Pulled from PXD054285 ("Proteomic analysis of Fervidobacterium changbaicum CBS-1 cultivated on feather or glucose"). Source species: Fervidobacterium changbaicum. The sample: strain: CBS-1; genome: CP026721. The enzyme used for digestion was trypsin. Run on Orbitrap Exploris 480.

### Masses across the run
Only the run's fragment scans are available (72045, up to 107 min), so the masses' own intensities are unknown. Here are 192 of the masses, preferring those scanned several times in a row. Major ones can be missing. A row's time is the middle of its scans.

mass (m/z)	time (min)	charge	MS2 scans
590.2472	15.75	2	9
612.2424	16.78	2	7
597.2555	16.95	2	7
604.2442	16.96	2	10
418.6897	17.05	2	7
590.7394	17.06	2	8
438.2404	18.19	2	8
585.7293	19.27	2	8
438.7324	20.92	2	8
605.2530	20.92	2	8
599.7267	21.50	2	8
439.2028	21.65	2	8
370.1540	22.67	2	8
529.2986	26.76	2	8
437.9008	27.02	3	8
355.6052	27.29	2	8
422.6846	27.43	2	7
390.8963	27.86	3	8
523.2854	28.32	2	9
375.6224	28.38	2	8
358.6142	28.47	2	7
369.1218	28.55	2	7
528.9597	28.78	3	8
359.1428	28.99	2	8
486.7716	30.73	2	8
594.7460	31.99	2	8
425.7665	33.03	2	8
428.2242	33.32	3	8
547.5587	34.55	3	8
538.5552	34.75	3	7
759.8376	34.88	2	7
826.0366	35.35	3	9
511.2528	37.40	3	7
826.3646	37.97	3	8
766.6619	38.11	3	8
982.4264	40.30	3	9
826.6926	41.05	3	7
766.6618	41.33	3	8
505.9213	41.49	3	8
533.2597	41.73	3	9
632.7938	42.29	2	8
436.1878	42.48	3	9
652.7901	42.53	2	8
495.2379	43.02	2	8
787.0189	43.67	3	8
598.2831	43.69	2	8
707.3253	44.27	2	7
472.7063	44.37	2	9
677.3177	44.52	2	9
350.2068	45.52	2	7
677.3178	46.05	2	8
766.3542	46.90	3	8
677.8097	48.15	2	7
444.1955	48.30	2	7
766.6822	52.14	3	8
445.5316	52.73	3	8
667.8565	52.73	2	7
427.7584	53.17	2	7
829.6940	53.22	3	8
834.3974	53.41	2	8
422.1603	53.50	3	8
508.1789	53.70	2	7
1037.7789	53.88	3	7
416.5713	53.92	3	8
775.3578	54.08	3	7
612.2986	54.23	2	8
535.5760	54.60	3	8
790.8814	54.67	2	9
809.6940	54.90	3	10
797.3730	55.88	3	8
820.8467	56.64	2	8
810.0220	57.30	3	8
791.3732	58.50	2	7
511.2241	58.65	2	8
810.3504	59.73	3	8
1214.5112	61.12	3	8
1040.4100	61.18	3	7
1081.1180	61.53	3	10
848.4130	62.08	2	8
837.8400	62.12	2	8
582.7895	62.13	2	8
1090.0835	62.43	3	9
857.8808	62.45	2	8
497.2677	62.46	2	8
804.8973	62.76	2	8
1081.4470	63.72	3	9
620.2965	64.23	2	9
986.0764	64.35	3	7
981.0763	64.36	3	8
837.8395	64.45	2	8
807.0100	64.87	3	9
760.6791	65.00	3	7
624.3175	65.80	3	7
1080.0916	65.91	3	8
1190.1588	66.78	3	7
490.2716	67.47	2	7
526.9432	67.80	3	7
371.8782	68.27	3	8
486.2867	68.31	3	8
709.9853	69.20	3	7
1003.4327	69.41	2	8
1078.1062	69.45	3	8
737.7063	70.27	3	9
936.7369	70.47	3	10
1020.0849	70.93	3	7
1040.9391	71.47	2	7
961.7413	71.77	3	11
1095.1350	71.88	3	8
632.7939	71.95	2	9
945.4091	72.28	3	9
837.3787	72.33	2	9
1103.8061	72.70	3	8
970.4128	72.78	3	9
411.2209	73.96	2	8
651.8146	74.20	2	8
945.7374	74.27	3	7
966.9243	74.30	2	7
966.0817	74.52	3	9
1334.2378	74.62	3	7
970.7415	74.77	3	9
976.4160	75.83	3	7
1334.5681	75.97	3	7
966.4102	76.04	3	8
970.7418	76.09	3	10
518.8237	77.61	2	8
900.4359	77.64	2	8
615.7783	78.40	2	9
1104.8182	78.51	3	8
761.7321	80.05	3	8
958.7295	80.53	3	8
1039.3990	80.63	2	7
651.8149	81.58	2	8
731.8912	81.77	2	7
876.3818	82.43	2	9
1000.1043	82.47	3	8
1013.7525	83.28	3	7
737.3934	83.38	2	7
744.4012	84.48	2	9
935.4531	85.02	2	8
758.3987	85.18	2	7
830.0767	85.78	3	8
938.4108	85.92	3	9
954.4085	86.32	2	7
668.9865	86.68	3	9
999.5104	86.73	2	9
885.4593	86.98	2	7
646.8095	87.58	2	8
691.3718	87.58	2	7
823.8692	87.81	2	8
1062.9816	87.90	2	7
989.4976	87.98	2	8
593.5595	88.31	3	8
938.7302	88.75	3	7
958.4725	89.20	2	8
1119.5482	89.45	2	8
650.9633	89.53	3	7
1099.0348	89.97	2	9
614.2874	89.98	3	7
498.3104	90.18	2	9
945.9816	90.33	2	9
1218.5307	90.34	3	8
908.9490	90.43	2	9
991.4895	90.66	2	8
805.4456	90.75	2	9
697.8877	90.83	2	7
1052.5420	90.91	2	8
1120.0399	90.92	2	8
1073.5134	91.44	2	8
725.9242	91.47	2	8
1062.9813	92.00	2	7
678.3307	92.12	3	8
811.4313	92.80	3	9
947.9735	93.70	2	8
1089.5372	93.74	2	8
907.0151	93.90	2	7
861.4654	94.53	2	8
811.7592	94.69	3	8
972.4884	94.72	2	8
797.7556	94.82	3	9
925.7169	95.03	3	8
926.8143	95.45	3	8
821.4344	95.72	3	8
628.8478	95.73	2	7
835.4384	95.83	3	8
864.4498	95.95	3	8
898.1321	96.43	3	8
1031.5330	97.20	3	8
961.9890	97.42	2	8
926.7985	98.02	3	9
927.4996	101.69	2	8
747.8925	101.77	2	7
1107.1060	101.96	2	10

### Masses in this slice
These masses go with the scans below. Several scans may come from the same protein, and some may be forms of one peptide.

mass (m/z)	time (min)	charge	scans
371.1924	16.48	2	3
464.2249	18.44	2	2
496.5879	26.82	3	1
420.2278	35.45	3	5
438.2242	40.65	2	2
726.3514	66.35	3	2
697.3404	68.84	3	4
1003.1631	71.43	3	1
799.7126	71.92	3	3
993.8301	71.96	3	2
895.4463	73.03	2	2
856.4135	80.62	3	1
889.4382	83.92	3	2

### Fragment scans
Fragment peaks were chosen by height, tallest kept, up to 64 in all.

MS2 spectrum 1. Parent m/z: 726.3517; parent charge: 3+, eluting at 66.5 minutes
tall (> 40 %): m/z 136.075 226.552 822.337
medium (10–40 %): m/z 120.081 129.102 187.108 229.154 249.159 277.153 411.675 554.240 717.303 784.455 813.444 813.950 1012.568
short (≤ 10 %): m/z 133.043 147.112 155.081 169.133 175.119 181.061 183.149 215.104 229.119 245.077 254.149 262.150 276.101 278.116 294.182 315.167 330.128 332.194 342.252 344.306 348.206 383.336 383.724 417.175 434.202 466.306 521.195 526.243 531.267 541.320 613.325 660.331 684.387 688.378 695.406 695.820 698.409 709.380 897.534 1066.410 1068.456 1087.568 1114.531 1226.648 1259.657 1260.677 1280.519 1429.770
What each peak is: 521.20 -> y4; 822.34 -> y7 +PGF; 411.68 -> y7²⁺; 1066.41 -> y9 +DE; 1280.52 -> y11 +DV; 784.46 -> b7; 897.53 -> b8 +I; 1012.57 -> b9 +D; 1226.65 -> b11 +VD; 169.13 -> b3-H2O²⁺; 466.31 -> b4-H2O; 695.41 -> b6-H2O; 348.21 -> b6-H2O²⁺; 383.72 -> b7-H2O²⁺; 330.13 -> DVD internal; 417.18 -> PGFD internal; 717.30 -> PGFDHY internal; 120.08 -> imm F; 136.08 -> imm Y
Peptide candidates:
* KLIEQTAIDVDEPGFDHYS (prob. 90%)
Protein: Peptidase S8 (CBS1_04240, A0ABX5QRB4)

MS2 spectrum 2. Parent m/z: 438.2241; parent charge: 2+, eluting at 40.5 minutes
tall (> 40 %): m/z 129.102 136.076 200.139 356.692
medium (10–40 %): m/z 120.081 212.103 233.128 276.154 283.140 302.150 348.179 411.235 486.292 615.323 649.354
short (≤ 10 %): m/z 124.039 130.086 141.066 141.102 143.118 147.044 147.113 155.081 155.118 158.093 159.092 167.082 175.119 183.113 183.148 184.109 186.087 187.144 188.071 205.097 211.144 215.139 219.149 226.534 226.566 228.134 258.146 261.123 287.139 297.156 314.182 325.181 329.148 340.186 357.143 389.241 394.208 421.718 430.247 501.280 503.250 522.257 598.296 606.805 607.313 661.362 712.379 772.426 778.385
What each peak is: 205.10 -> y1 +W; 302.15 -> y2 +P; 430.25 -> y3 +K; 501.28 -> y4 +A; 615.32 -> y5 +N; 712.38 -> y6 +P; 356.69 -> y6²⁺; 261.12 -> b2 +YP; 598.30 -> y5-NH3; 348.18 -> y6-NH3²⁺; 233.13 -> a2; 158.09 -> NA-CO internal; 184.11 -> PN-CO internal; 186.09 -> NA internal; 200.14 -> AK internal; 212.10 -> PN internal; 283.14 -> PNA internal; 314.18 -> NAK internal; 411.24 -> PNAK internal; 136.08 -> imm Y; 159.09 -> imm W
Peptide candidates:
* YPNAKPW (prob. 99%)
Protein: Peptidase S8 (CBS1_04240, A0ABX5QRB4)

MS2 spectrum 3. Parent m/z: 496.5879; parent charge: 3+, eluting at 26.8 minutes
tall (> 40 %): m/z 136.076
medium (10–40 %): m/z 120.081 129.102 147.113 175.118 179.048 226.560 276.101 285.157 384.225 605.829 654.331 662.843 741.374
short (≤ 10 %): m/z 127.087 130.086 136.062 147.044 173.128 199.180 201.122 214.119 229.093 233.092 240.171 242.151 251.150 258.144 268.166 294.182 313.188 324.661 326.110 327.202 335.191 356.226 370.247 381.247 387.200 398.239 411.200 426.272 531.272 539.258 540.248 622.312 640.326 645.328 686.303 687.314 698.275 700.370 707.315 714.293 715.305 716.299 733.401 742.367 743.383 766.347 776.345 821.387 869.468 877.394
What each peak is: 147.11 -> y1 +K; 335.19 -> y3 +ST; 640.33 -> y6 +TGF; 741.37 -> y7 +T; 869.47 -> y8 +K; 662.84 -> y13²⁺; 129.10 -> y1-H2O; 130.09 -> y1-NH3; 622.31 -> y6-H2O; 654.33 -> y13-NH3²⁺; 229.09 -> NGG internal; 285.16 -> GNI internal; 356.23 -> NIK internal; 120.08 -> imm F; 136.08 -> imm Y
Peptide candidates:
* YNGGNIKTTGFSTK (prob. 99%)
Protein: Peptidase S8 (CBS1_04240, A0ABX5QRB4)

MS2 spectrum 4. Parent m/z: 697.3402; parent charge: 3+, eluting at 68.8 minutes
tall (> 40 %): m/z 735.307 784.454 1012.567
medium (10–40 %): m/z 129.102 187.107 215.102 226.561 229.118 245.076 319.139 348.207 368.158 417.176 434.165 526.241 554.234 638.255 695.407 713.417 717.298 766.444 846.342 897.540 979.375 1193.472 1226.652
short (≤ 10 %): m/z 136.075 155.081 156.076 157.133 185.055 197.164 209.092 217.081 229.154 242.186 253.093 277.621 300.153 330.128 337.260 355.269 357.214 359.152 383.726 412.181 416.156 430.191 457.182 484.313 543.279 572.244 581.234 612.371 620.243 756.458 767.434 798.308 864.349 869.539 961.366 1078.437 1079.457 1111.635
Relative to scan 1, this peptide measures about 87.03 Da lighter. Shared peaks include scan 1's b7, b8, b9 and b11. Moved by the same mass, divided by the ion's charge: that scan's y4 to 434.17 (y3 here), y7 to 735.31 (y6 here), y7²⁺ to 368.16 (y6²⁺ here), y9 to 979.38 (y8 here), y11 to 1193.47 (y10 here).
What each peak is: 319.14 -> y2 +HY; 434.17 -> y3 +D; 581.23 -> y4 +F; 638.26 -> y5 +G; 735.31 -> y6 +P; 368.16 -> y6²⁺; 864.35 -> y7 +E; 979.38 -> y8 +D; 1078.44 -> y9 +V; 1193.47 -> y10 +D; 242.19 -> b2 +KL; 355.27 -> b3 +I; 484.31 -> b4 +E; 612.37 -> b5 +Q; 713.42 -> b6 +T; 357.21 -> b6²⁺; 784.45 -> b7 +A; 897.54 -> b8 +I; 1012.57 -> b9 +D; 1111.64 -> b10 +V; 1226.65 -> b11 +D; 416.16 -> y3-H2O; 620.24 -> y5-H2O; 717.30 -> y6-H2O; 359.15 -> y6-H2O²⁺; 846.34 -> y7-H2O; 961.37 -> y8-H2O; 337.26 -> b3-H2O; 695.41 -> b6-H2O; 348.21 -> b6-H2O²⁺; 766.44 -> b7-H2O; 767.43 -> b7-NH3; 383.73 -> b7-H2O²⁺; 756.46 -> a7; 869.54 -> a8; 155.08 -> PG internal; 187.11 -> DV-CO internal; 215.10 -> DV internal; 217.08 -> DE-CO internal; 229.12 -> ID internal; 245.08 -> DE internal; 253.09 -> DH internal; 300.15 -> AID internal; 330.13 -> DVD internal; 417.18 -> PGFD internal; 430.19 -> EQTA internal; 457.18 -> GFDH internal; 554.23 -> PGFDH internal; 136.08 -> imm Y
Peptide candidates:
* KLIEQTAIDVDEPGFDHY (prob. 99%)
Protein: Peptidase S8 (CBS1_04240, A0ABX5QRB4)

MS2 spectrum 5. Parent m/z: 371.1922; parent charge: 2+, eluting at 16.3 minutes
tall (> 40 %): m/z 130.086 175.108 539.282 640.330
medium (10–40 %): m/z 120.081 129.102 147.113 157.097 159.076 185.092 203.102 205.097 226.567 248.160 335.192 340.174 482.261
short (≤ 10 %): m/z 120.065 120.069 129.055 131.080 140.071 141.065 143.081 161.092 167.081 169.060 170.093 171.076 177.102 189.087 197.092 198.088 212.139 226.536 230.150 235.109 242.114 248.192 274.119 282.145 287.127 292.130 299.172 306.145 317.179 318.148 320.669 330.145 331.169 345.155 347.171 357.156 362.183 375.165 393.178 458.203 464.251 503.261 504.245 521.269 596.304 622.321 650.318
Against scan 3, this peptide measures about 746.37 Da lighter. The peaks in common include that scan's y1, y3 and y6.
What each peak is: 147.11 -> y1 +K; 248.16 -> y2 +T; 335.19 -> y3 +S; 482.26 -> y4 +F; 539.28 -> y5 +G; 640.33 -> y6 +T; 320.67 -> y6²⁺; 203.10 -> b2 +TT; 129.10 -> y1-H2O; 130.09 -> y1-NH3; 230.15 -> y2-H2O; 317.18 -> y3-H2O; 464.25 -> y4-H2O; 521.27 -> y5-H2O; 622.32 -> y6-H2O; 185.09 -> b2-H2O; 242.11 -> b3-H2O; 175.11 -> a2; 362.18 -> p-H2O²⁺; 131.08 -> TG-CO internal; 141.07 -> TG-H2O internal; 159.08 -> TG internal; 161.09 -> ST-CO internal; 171.08 -> ST-H2O internal; 177.10 -> GF-CO internal; 189.09 -> ST internal; 205.10 -> GF internal; 235.11 -> FS internal; 274.12 -> GFS-H2O internal; 292.13 -> GFS internal; 306.15 -> TGF internal; 393.18 -> TGFS internal; 120.08 -> imm F
Peptide candidates:
* TTGFSTK (prob. 95%)
Protein: Peptidase S8 (CBS1_04240, A0ABX5QRB4)

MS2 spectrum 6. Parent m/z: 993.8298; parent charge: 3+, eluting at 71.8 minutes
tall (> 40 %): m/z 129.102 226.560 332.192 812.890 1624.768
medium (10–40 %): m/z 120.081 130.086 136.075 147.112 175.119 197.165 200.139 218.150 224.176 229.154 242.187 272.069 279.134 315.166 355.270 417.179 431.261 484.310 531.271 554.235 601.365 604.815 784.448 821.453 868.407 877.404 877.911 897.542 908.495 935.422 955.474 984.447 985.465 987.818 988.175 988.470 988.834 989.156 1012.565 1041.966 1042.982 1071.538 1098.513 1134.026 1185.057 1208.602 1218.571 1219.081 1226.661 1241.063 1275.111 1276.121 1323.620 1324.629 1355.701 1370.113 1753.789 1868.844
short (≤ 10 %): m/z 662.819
Relative to scan 1, the neutral mass is about 802.43 Da heavier. The peaks in common include that scan's b7, b8, b9 and b11. Shifted by that mass, divided by the ion's charge: that scan's y4 to 1323.62 (y12 here), y7 to 1624.77 (y15 here), y7²⁺ to 812.89 (y15²⁺ here), y9 to 1868.84 (y17 here).
What each peak is: 147.11 -> y1 +K; 218.15 -> y2 +A; 332.19 -> y3 +N; 431.26 -> y4 +V; 601.37 -> y6 +GL; 821.45 -> y8 +GY; 908.50 -> y9 +S; 1071.54 -> y10 +Y; 1208.60 -> y11 +H; 604.82 -> y11²⁺; 1323.62 -> y12 +D; 1624.77 -> y15 +PGF; 812.89 -> y15²⁺; 1753.79 -> y16 +E; 877.40 -> y16²⁺; 1868.84 -> y17 +D; 984.45 -> y18²⁺ +V; 1041.97 -> y19²⁺ +D; 1098.51 -> y20²⁺ +I; 1134.03 -> y21²⁺ +A; 242.19 -> b2 +KL; 355.27 -> b3 +I; 484.31 -> b4 +E; 784.45 -> b7 +QTA; 897.54 -> b8 +I; 1012.57 -> b9 +D; 1226.66 -> b11 +VD; 1355.70 -> b12 +E; 1218.57 -> b22²⁺; 1275.11 -> b23²⁺ +L; 1324.63 -> b24²⁺ +V; 129.10 -> y1-H2O; 130.09 -> y1-NH3; 200.14 -> y2-H2O; 315.17 -> y3-NH3; 868.41 -> y16-H2O²⁺; 224.18 -> b2-H2O; 877.91 -> b16-NH3²⁺; 987.82 -> p-H2O³⁺; 554.24 -> PGFDH internal; 120.08 -> imm F; 136.08 -> imm Y; 1219.08 -> b22²⁺ M+1
Peptide candidates:
* KLIEQTAIDVDEPGFDHYSGYGLVNAK (prob. 99%)
Protein: Peptidase S8 (CBS1_04240, A0ABX5QRB4)

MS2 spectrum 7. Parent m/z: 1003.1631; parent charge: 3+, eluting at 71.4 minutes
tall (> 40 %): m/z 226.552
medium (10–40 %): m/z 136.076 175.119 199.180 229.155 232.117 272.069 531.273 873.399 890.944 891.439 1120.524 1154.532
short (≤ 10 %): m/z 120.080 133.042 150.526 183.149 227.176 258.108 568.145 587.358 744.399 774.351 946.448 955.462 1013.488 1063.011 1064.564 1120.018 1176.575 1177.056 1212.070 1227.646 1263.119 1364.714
What each peak is: 175.12 -> y1 +R; 587.36 -> y5; 1064.56 -> y10; 1227.65 -> y11 +Y; 1364.71 -> y12 +H; 890.94 -> y16²⁺; 955.46 -> y17²⁺ +E; 1120.02 -> y20²⁺ +DVD; 1176.58 -> y21²⁺ +I; 1212.07 -> y22²⁺ +A; 227.18 -> b2 +LI; 1154.53 -> b21²⁺; 946.45 -> y17-H2O²⁺; 199.18 -> a2; 120.08 -> imm F; 136.08 -> imm Y; 891.44 -> y16²⁺ M+1; 1120.52 -> y20²⁺ M+1
Peptide candidates:
* LIEQTAIDVDEPGFDHYSGYGLVNAKR (prob. 90%)
Protein: Peptidase S8 (CBS1_04240, A0ABX5QRB4)

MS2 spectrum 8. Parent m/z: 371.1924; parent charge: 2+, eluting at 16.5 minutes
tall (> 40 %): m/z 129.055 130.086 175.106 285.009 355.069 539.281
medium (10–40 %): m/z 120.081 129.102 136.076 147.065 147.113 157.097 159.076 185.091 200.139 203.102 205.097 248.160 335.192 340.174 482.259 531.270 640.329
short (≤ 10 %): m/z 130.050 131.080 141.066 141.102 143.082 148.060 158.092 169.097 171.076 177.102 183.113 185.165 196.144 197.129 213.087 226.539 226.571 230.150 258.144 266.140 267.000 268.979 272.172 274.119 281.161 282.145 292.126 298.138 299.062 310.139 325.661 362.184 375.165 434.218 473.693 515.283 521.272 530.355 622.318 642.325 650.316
Same precursor as scan 5 and at about the same time. Recurring here: that scan's b2, y1, y2, y3, y4, y5 and y6.
What each peak is: 147.11 -> y1 +K; 248.16 -> y2 +T; 335.19 -> y3 +S; 482.26 -> y4 +F; 539.28 -> y5 +G; 640.33 -> y6 +T; 203.10 -> b2 +TT; 129.10 -> y1-H2O; 130.09 -> y1-NH3; 230.15 -> y2-H2O; 521.27 -> y5-H2O; 622.32 -> y6-H2O; 185.09 -> b2-H2O; 175.11 -> a2; 362.18 -> p-H2O²⁺; 131.08 -> TG-CO internal; 141.07 -> TG-H2O internal; 159.08 -> TG internal; 177.10 -> GF-CO internal; 205.10 -> GF internal; 274.12 -> GFS-H2O internal; 292.13 -> GFS internal; 120.08 -> imm F
Peptide candidates:
* TTGFSTK (prob. 95%)
Protein: Peptidase S8 (CBS1_04240, A0ABX5QRB4)

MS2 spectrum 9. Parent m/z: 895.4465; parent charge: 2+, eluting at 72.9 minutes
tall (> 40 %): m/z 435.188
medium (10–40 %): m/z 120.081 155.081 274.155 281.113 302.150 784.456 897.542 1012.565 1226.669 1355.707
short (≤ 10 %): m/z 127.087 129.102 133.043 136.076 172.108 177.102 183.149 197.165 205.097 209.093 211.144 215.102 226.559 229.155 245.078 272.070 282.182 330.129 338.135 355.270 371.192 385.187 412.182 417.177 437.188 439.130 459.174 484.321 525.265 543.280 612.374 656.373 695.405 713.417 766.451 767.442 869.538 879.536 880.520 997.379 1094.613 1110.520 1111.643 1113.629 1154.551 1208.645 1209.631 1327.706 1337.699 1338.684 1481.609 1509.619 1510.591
Compared with scan 4, this peptide measures about 300.12 Da lighter. The peaks in common include that scan's b4, b5, b6, b7, b8, b9, b10 and b11. Shifted by that mass: that scan's y4 to 281.11 (y2 here), y5 to 338.14 (y3 here), y6 to 435.19 (y4 here).
What each peak is: 281.11 -> y2 +FD; 338.14 -> y3 +G; 435.19 -> y4 +P; 355.27 -> b3 +KLI; 484.32 -> b4 +E; 612.37 -> b5 +Q; 713.42 -> b6 +T; 784.46 -> b7 +A; 897.54 -> b8 +I; 1012.57 -> b9 +D; 1111.64 -> b10 +V; 1226.67 -> b11 +D; 1355.71 -> b12 +E; 417.18 -> y4-H2O; 695.41 -> b6-H2O; 766.45 -> b7-H2O; 767.44 -> b7-NH3; 879.54 -> b8-H2O; 880.52 -> b8-NH3; 1094.61 -> b10-NH3; 1208.65 -> b11-H2O; 1209.63 -> b11-NH3; 1337.70 -> b12-H2O; 1338.68 -> b12-NH3; 1327.71 -> a12; 127.09 -> PG-CO internal; 155.08 -> PG internal; 177.10 -> GF-CO internal; 205.10 -> GF internal; 215.10 -> DV internal; 245.08 -> DE internal; 302.15 -> PGF internal; 330.13 -> DVD internal; 371.19 -> IEQ internal; 459.17 -> DVDE internal; 120.08 -> imm F
Peptide candidates:
* KLIEQTAIDVDEPGFD (prob. 99%)
Protein: Peptidase S8 (CBS1_04240, A0ABX5QRB4)

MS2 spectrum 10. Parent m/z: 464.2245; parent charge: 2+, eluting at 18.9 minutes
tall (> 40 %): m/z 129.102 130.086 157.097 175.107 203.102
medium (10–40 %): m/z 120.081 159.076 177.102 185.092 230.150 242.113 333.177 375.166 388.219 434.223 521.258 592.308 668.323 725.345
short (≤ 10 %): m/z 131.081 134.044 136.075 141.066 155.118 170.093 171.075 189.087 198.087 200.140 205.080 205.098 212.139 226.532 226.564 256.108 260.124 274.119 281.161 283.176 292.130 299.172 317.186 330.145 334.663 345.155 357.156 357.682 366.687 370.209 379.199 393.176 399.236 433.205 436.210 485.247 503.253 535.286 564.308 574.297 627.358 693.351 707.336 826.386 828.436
Relative to scan 8, the neutral mass is about 186.06 Da heavier. Recurring here: scan 8's b2. Moved by the same mass: scan 8's y1 to 333.18 (y3 here), y2 to 434.22 (y4 here), y3 to 521.26 (y5 here), y4 to 668.32 (y6 here), y5 to 725.35 (y7 here).
What each peak is: 134.04 -> y1 +D; 205.08 -> y2 +A; 333.18 -> y3 +K; 434.22 -> y4 +T; 521.26 -> y5 +S; 668.32 -> y6 +F; 334.66 -> y6²⁺; 725.35 -> y7 +G; 826.39 -> y8 +T; 203.10 -> b2 +TT; 260.12 -> b3 +G; 707.34 -> y7-H2O; 185.09 -> b2-H2O; 242.11 -> b3-H2O; 175.11 -> a2; 131.08 -> TG-CO internal; 141.07 -> TG-H2O internal; 159.08 -> TG internal; 171.08 -> ST-H2O internal; 177.10 -> GF-CO internal; 189.09 -> ST internal; 200.14 -> KA internal; 205.10 -> GF internal; 212.14 -> TK-H2O internal; 230.15 -> TK internal; 274.12 -> GFS-H2O internal; 292.13 -> GFS internal; 388.22 -> STKA internal; 393.18 -> TGFS internal; 120.08 -> imm F
Peptide candidates:
* TTGFSTKAD (prob. 99%)
Protein: Peptidase S8 (CBS1_04240, A0ABX5QRB4)

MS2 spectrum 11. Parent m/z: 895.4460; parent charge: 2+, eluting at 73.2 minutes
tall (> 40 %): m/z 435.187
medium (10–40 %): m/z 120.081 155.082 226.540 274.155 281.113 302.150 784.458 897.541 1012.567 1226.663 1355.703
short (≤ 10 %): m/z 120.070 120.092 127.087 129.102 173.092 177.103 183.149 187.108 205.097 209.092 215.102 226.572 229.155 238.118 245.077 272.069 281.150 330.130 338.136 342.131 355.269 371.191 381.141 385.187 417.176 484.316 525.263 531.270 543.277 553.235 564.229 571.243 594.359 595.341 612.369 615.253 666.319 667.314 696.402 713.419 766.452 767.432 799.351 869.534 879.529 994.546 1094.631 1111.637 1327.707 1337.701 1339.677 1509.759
Same precursor as scan 9 and at about the same time. Shared peaks include that scan's b8, b9, b10, b11, b12, y2, y3 and y4.
What each peak is: 281.11 -> y2 +FD; 338.14 -> y3 +G; 435.19 -> y4 +P; 564.23 -> y5 +E; 355.27 -> b3 +KLI; 484.32 -> b4 +E; 612.37 -> b5 +Q; 713.42 -> b6 +T; 784.46 -> b7 +A; 897.54 -> b8 +I; 1012.57 -> b9 +D; 1111.64 -> b10 +V; 1226.66 -> b11 +D; 1355.70 -> b12 +E; 417.18 -> y4-H2O; 594.36 -> b5-H2O; 595.34 -> b5-NH3; 766.45 -> b7-H2O; 767.43 -> b7-NH3; 879.53 -> b8-H2O; 1337.70 -> b12-H2O; 1327.71 -> a12; 127.09 -> PG-CO internal; 155.08 -> PG internal; 173.09 -> TA internal; 177.10 -> GF-CO internal; 187.11 -> DV-CO internal; 205.10 -> GF internal; 215.10 -> DV internal; 245.08 -> DE internal; 302.15 -> PGF internal; 330.13 -> DVD internal; 342.13 -> DEP internal; 371.19 -> IEQ internal; 120.08 -> imm F
Peptide candidates:
* KLIEQTAIDVDEPGFD (prob. 99%)
Protein: Peptidase S8 (CBS1_04240, A0ABX5QRB4)

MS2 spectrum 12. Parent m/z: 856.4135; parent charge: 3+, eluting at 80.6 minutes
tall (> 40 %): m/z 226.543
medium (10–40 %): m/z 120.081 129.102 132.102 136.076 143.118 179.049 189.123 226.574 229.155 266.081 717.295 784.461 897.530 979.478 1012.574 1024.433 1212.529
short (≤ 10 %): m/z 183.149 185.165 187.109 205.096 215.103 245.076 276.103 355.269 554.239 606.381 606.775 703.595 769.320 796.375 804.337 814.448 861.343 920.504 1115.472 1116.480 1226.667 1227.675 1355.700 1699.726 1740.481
Compared with scan 1, this peptide measures about 390.19 Da heavier. Recurring here: that scan's b7, b8, b9 and b11. Moved by the same mass, divided by the ion's charge: scan 1's y7 to 1212.53 (y11 here), y7²⁺ to 606.78 (y11²⁺ here).
What each peak is: 132.10 -> y1 +L; 189.12 -> y2 +G; 796.38 -> y7; 1115.47 -> y10 +GFD; 1212.53 -> y11 +P; 606.78 -> y11²⁺; 355.27 -> b3 +KLI; 784.46 -> b7; 897.53 -> b8 +I; 1012.57 -> b9 +D; 1226.67 -> b11 +VD; 1355.70 -> b12 +E; 769.32 -> y14-H2O²⁺; 554.24 -> PGFDH internal; 717.30 -> PGFDHY internal; 120.08 -> imm F; 136.08 -> imm Y; 1116.48 -> y10 M+1; 1227.68 -> b11 M+1
Peptide candidates:
* KLIEQTAIDVDEPGFDHYSGYGL (prob. 90%)
Protein: Peptidase S8 (CBS1_04240, A0ABX5QRB4)

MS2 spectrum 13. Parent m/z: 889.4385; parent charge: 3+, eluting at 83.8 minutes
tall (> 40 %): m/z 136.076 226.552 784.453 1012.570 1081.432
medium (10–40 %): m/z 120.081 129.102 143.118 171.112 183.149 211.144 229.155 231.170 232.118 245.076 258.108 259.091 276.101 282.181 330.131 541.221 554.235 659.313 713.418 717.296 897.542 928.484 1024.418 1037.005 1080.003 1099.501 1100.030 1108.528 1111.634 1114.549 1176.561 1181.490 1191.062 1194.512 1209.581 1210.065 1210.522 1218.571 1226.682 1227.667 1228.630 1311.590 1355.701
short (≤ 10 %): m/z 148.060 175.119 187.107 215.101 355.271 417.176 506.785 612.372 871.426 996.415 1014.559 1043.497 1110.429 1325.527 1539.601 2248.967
Relative to scan 12, the neutral mass is about 99.08 Da heavier. Shared peaks include that scan's b3, b7, b8, b9 and b12. Moved by the same mass: that scan's y1 to 231.17 (y2 here), y11 to 1311.59 (y12 here).
What each peak is: 231.17 -> y2 +LV; 1311.59 -> y12; 355.27 -> b3 +KLI; 612.37 -> b5 +EQ; 713.42 -> b6 +T; 784.45 -> b7 +A; 897.54 -> b8 +I; 1012.57 -> b9 +D; 506.79 -> b9²⁺; 1111.63 -> b10 +V; 1355.70 -> b12 +DE; 1080.00 -> b19²⁺; 1108.53 -> b20²⁺ +G; 1218.57 -> b22²⁺ +YG; 1100.03 -> b20-NH3²⁺; 1209.58 -> b22-H2O²⁺; 1210.07 -> b22-NH3²⁺; 330.13 -> DVD internal; 417.18 -> PGFD internal; 554.24 -> PGFDH internal; 717.30 -> PGFDHY internal; 120.08 -> imm F; 136.08 -> imm Y
Peptide candidates:
* KLIEQTAIDVDEPGFDHYSGYGLV (prob. 99%)
Protein: Peptidase S8 (CBS1_04240, A0ABX5QRB4)

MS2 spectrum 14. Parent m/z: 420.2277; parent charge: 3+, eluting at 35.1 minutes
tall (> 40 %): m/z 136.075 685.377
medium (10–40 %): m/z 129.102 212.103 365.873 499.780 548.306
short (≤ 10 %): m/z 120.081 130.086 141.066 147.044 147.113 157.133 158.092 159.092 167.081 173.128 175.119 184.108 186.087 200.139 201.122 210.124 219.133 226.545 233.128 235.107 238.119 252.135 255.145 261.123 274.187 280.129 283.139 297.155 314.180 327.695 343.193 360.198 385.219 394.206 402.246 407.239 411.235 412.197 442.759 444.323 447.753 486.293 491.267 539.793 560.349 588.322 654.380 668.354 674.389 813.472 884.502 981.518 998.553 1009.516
Relative to scan 2, this peptide measures about 383.23 Da heavier. The peaks in common include that scan's b2. Shifted by that mass: scan 2's y1 to 588.32 (y4 here), y2 to 685.38 (y5 here), y3 to 813.47 (y6 here), y4 to 884.50 (y7 here), y5 to 998.55 (y8 here).
What each peak is: 175.12 -> y1 +R; 274.19 -> y2 +V; 402.25 -> y3 +Q; 588.32 -> y4 +W; 685.38 -> y5 +P; 343.19 -> y5²⁺; 813.47 -> y6 +K; 407.24 -> y6²⁺; 884.50 -> y7 +A; 442.76 -> y7²⁺; 998.55 -> y8 +N; 499.78 -> y8²⁺; 548.31 -> y9²⁺ +P; 365.87 -> y9³⁺; 261.12 -> b2 +YP; 158.09 -> y1-NH3; 385.22 -> y3-NH3; 668.35 -> y5-NH3; 981.52 -> y8-NH3; 491.27 -> y8-NH3²⁺; 539.79 -> y9-NH3²⁺; 233.13 -> a2; 184.11 -> PN-CO internal; 186.09 -> NA internal; 200.14 -> AK internal; 212.10 -> PN internal; 283.14 -> PNA internal; 314.18 -> NAK internal; 411.24 -> PNAK internal; 412.20 -> PWQ internal; 136.08 -> imm Y; 159.09 -> imm W
Peptide candidates:
* YPNAKPWQVR (prob. 99%)
Protein: Peptidase S8 (CBS1_04240, A0ABX5QRB4)

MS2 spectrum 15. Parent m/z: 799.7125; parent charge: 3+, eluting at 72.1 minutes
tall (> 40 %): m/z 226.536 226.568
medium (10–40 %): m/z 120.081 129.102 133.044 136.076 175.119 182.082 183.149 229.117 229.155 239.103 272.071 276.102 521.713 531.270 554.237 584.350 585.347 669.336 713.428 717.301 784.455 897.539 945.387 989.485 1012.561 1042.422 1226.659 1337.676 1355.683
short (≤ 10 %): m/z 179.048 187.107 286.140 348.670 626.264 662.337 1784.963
Relative to scan 12, this peptide measures about 170.10 Da lighter. The peaks in common include scan 12's b7, b8, b9, b11 and b12. Shifted by that mass, divided by the ion's charge: that scan's y7 to 626.26 (y5 here), y10 to 945.39 (y8 here), y11 to 1042.42 (y9 here), y11²⁺ to 521.71 (y9²⁺ here).
What each peak is: 182.08 -> y1 +Y; 239.10 -> y2 +G; 626.26 -> y5 +HYS; 945.39 -> y8 +GFD; 1042.42 -> y9 +P; 521.71 -> y9²⁺; 713.43 -> b6; 784.46 -> b7 +A; 897.54 -> b8 +I; 1012.56 -> b9 +D; 1226.66 -> b11 +VD; 1355.68 -> b12 +E; 1337.68 -> b12-H2O; 554.24 -> PGFDH internal; 717.30 -> PGFDHY internal; 120.08 -> imm F; 136.08 -> imm Y
Peptide candidates:
* KLIEQTAIDVDEPGFDHYSGY (prob. 99%)
Protein: Peptidase S8 (CBS1_04240, A0ABX5QRB4)

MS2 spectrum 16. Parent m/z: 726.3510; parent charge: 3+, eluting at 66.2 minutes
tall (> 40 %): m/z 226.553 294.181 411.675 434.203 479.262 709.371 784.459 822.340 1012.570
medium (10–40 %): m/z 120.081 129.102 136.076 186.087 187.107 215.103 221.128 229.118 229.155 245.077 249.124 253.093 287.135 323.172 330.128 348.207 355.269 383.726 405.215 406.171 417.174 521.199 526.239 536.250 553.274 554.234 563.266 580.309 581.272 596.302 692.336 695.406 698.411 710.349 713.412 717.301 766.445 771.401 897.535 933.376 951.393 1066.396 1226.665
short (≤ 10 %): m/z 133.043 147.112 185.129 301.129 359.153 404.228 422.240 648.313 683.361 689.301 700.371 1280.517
The same precursor as scan 1 and at about the same time. Shared peaks include scan 1's b8, b9, b11, y4, y7, y7²⁺, y9 and y11.
What each peak is: 406.17 -> y3 +HYS; 521.20 -> y4 +D; 822.34 -> y7 +PGF; 411.68 -> y7²⁺; 951.39 -> y8 +E; 1066.40 -> y9 +D; 1280.52 -> y11 +DV; 355.27 -> b3 +KLI; 713.41 -> b6 +EQT; 784.46 -> b7 +A; 897.54 -> b8 +I; 1012.57 -> b9 +D; 1226.67 -> b11 +VD; 933.38 -> y8-H2O; 695.41 -> b6-H2O; 348.21 -> b6-H2O²⁺; 766.45 -> b7-H2O; 383.73 -> b7-H2O²⁺; 330.13 -> DVD internal; 359.15 -> EQT internal; 417.17 -> PGFD internal; 554.23 -> PGFDH internal; 717.30 -> PGFDHY internal; 120.08 -> imm F; 136.08 -> imm Y
Peptide candidates:
* KLIEQTAIDVDEPGFDHYS (prob. 99%)
Protein: Peptidase S8 (CBS1_04240, A0ABX5QRB4)

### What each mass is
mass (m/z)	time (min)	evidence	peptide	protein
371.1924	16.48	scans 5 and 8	TTGFSTK	Peptidase S8 (A0ABX5QRB4)
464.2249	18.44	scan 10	TTGFSTKAD	Peptidase S8 (A0ABX5QRB4)
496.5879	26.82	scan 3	YNGGNIKTTGFSTK	Peptidase S8 (A0ABX5QRB4)
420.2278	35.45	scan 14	YPNAKPWQVR	Peptidase S8 (A0ABX5QRB4)
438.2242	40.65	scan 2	YPNAKPW	Peptidase S8 (A0ABX5QRB4)
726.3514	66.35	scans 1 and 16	KLIEQTAIDVDEPGFDHYS	Peptidase S8 (A0ABX5QRB4)
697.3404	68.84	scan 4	KLIEQTAIDVDEPGFDHY	Peptidase S8 (A0ABX5QRB4)
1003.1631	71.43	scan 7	LIEQTAIDVDEPGFDHYSGYGLVNAKR	Peptidase S8 (A0ABX5QRB4)
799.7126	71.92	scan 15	KLIEQTAIDVDEPGFDHYSGY	Peptidase S8 (A0ABX5QRB4)
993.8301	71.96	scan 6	KLIEQTAIDVDEPGFDHYSGYGLVNAK	Peptidase S8 (A0ABX5QRB4)
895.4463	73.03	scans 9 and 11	KLIEQTAIDVDEPGFD	Peptidase S8 (A0ABX5QRB4)
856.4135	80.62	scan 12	KLIEQTAIDVDEPGFDHYSGYGL	Peptidase S8 (A0ABX5QRB4)
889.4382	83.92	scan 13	KLIEQTAIDVDEPGFDHYSGYGLV	Peptidase S8 (A0ABX5QRB4)

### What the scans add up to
- Scans 1, 2, 3, 4, 5, 6, 7, 8, 9, 10, 11, 12, 13, 14, 15 and 16: 13 peptides of Peptidase S8 (CBS1_04240, A0ABX5QRB4). These scans cover residues 344-359 and 420-457 of its 686 residues.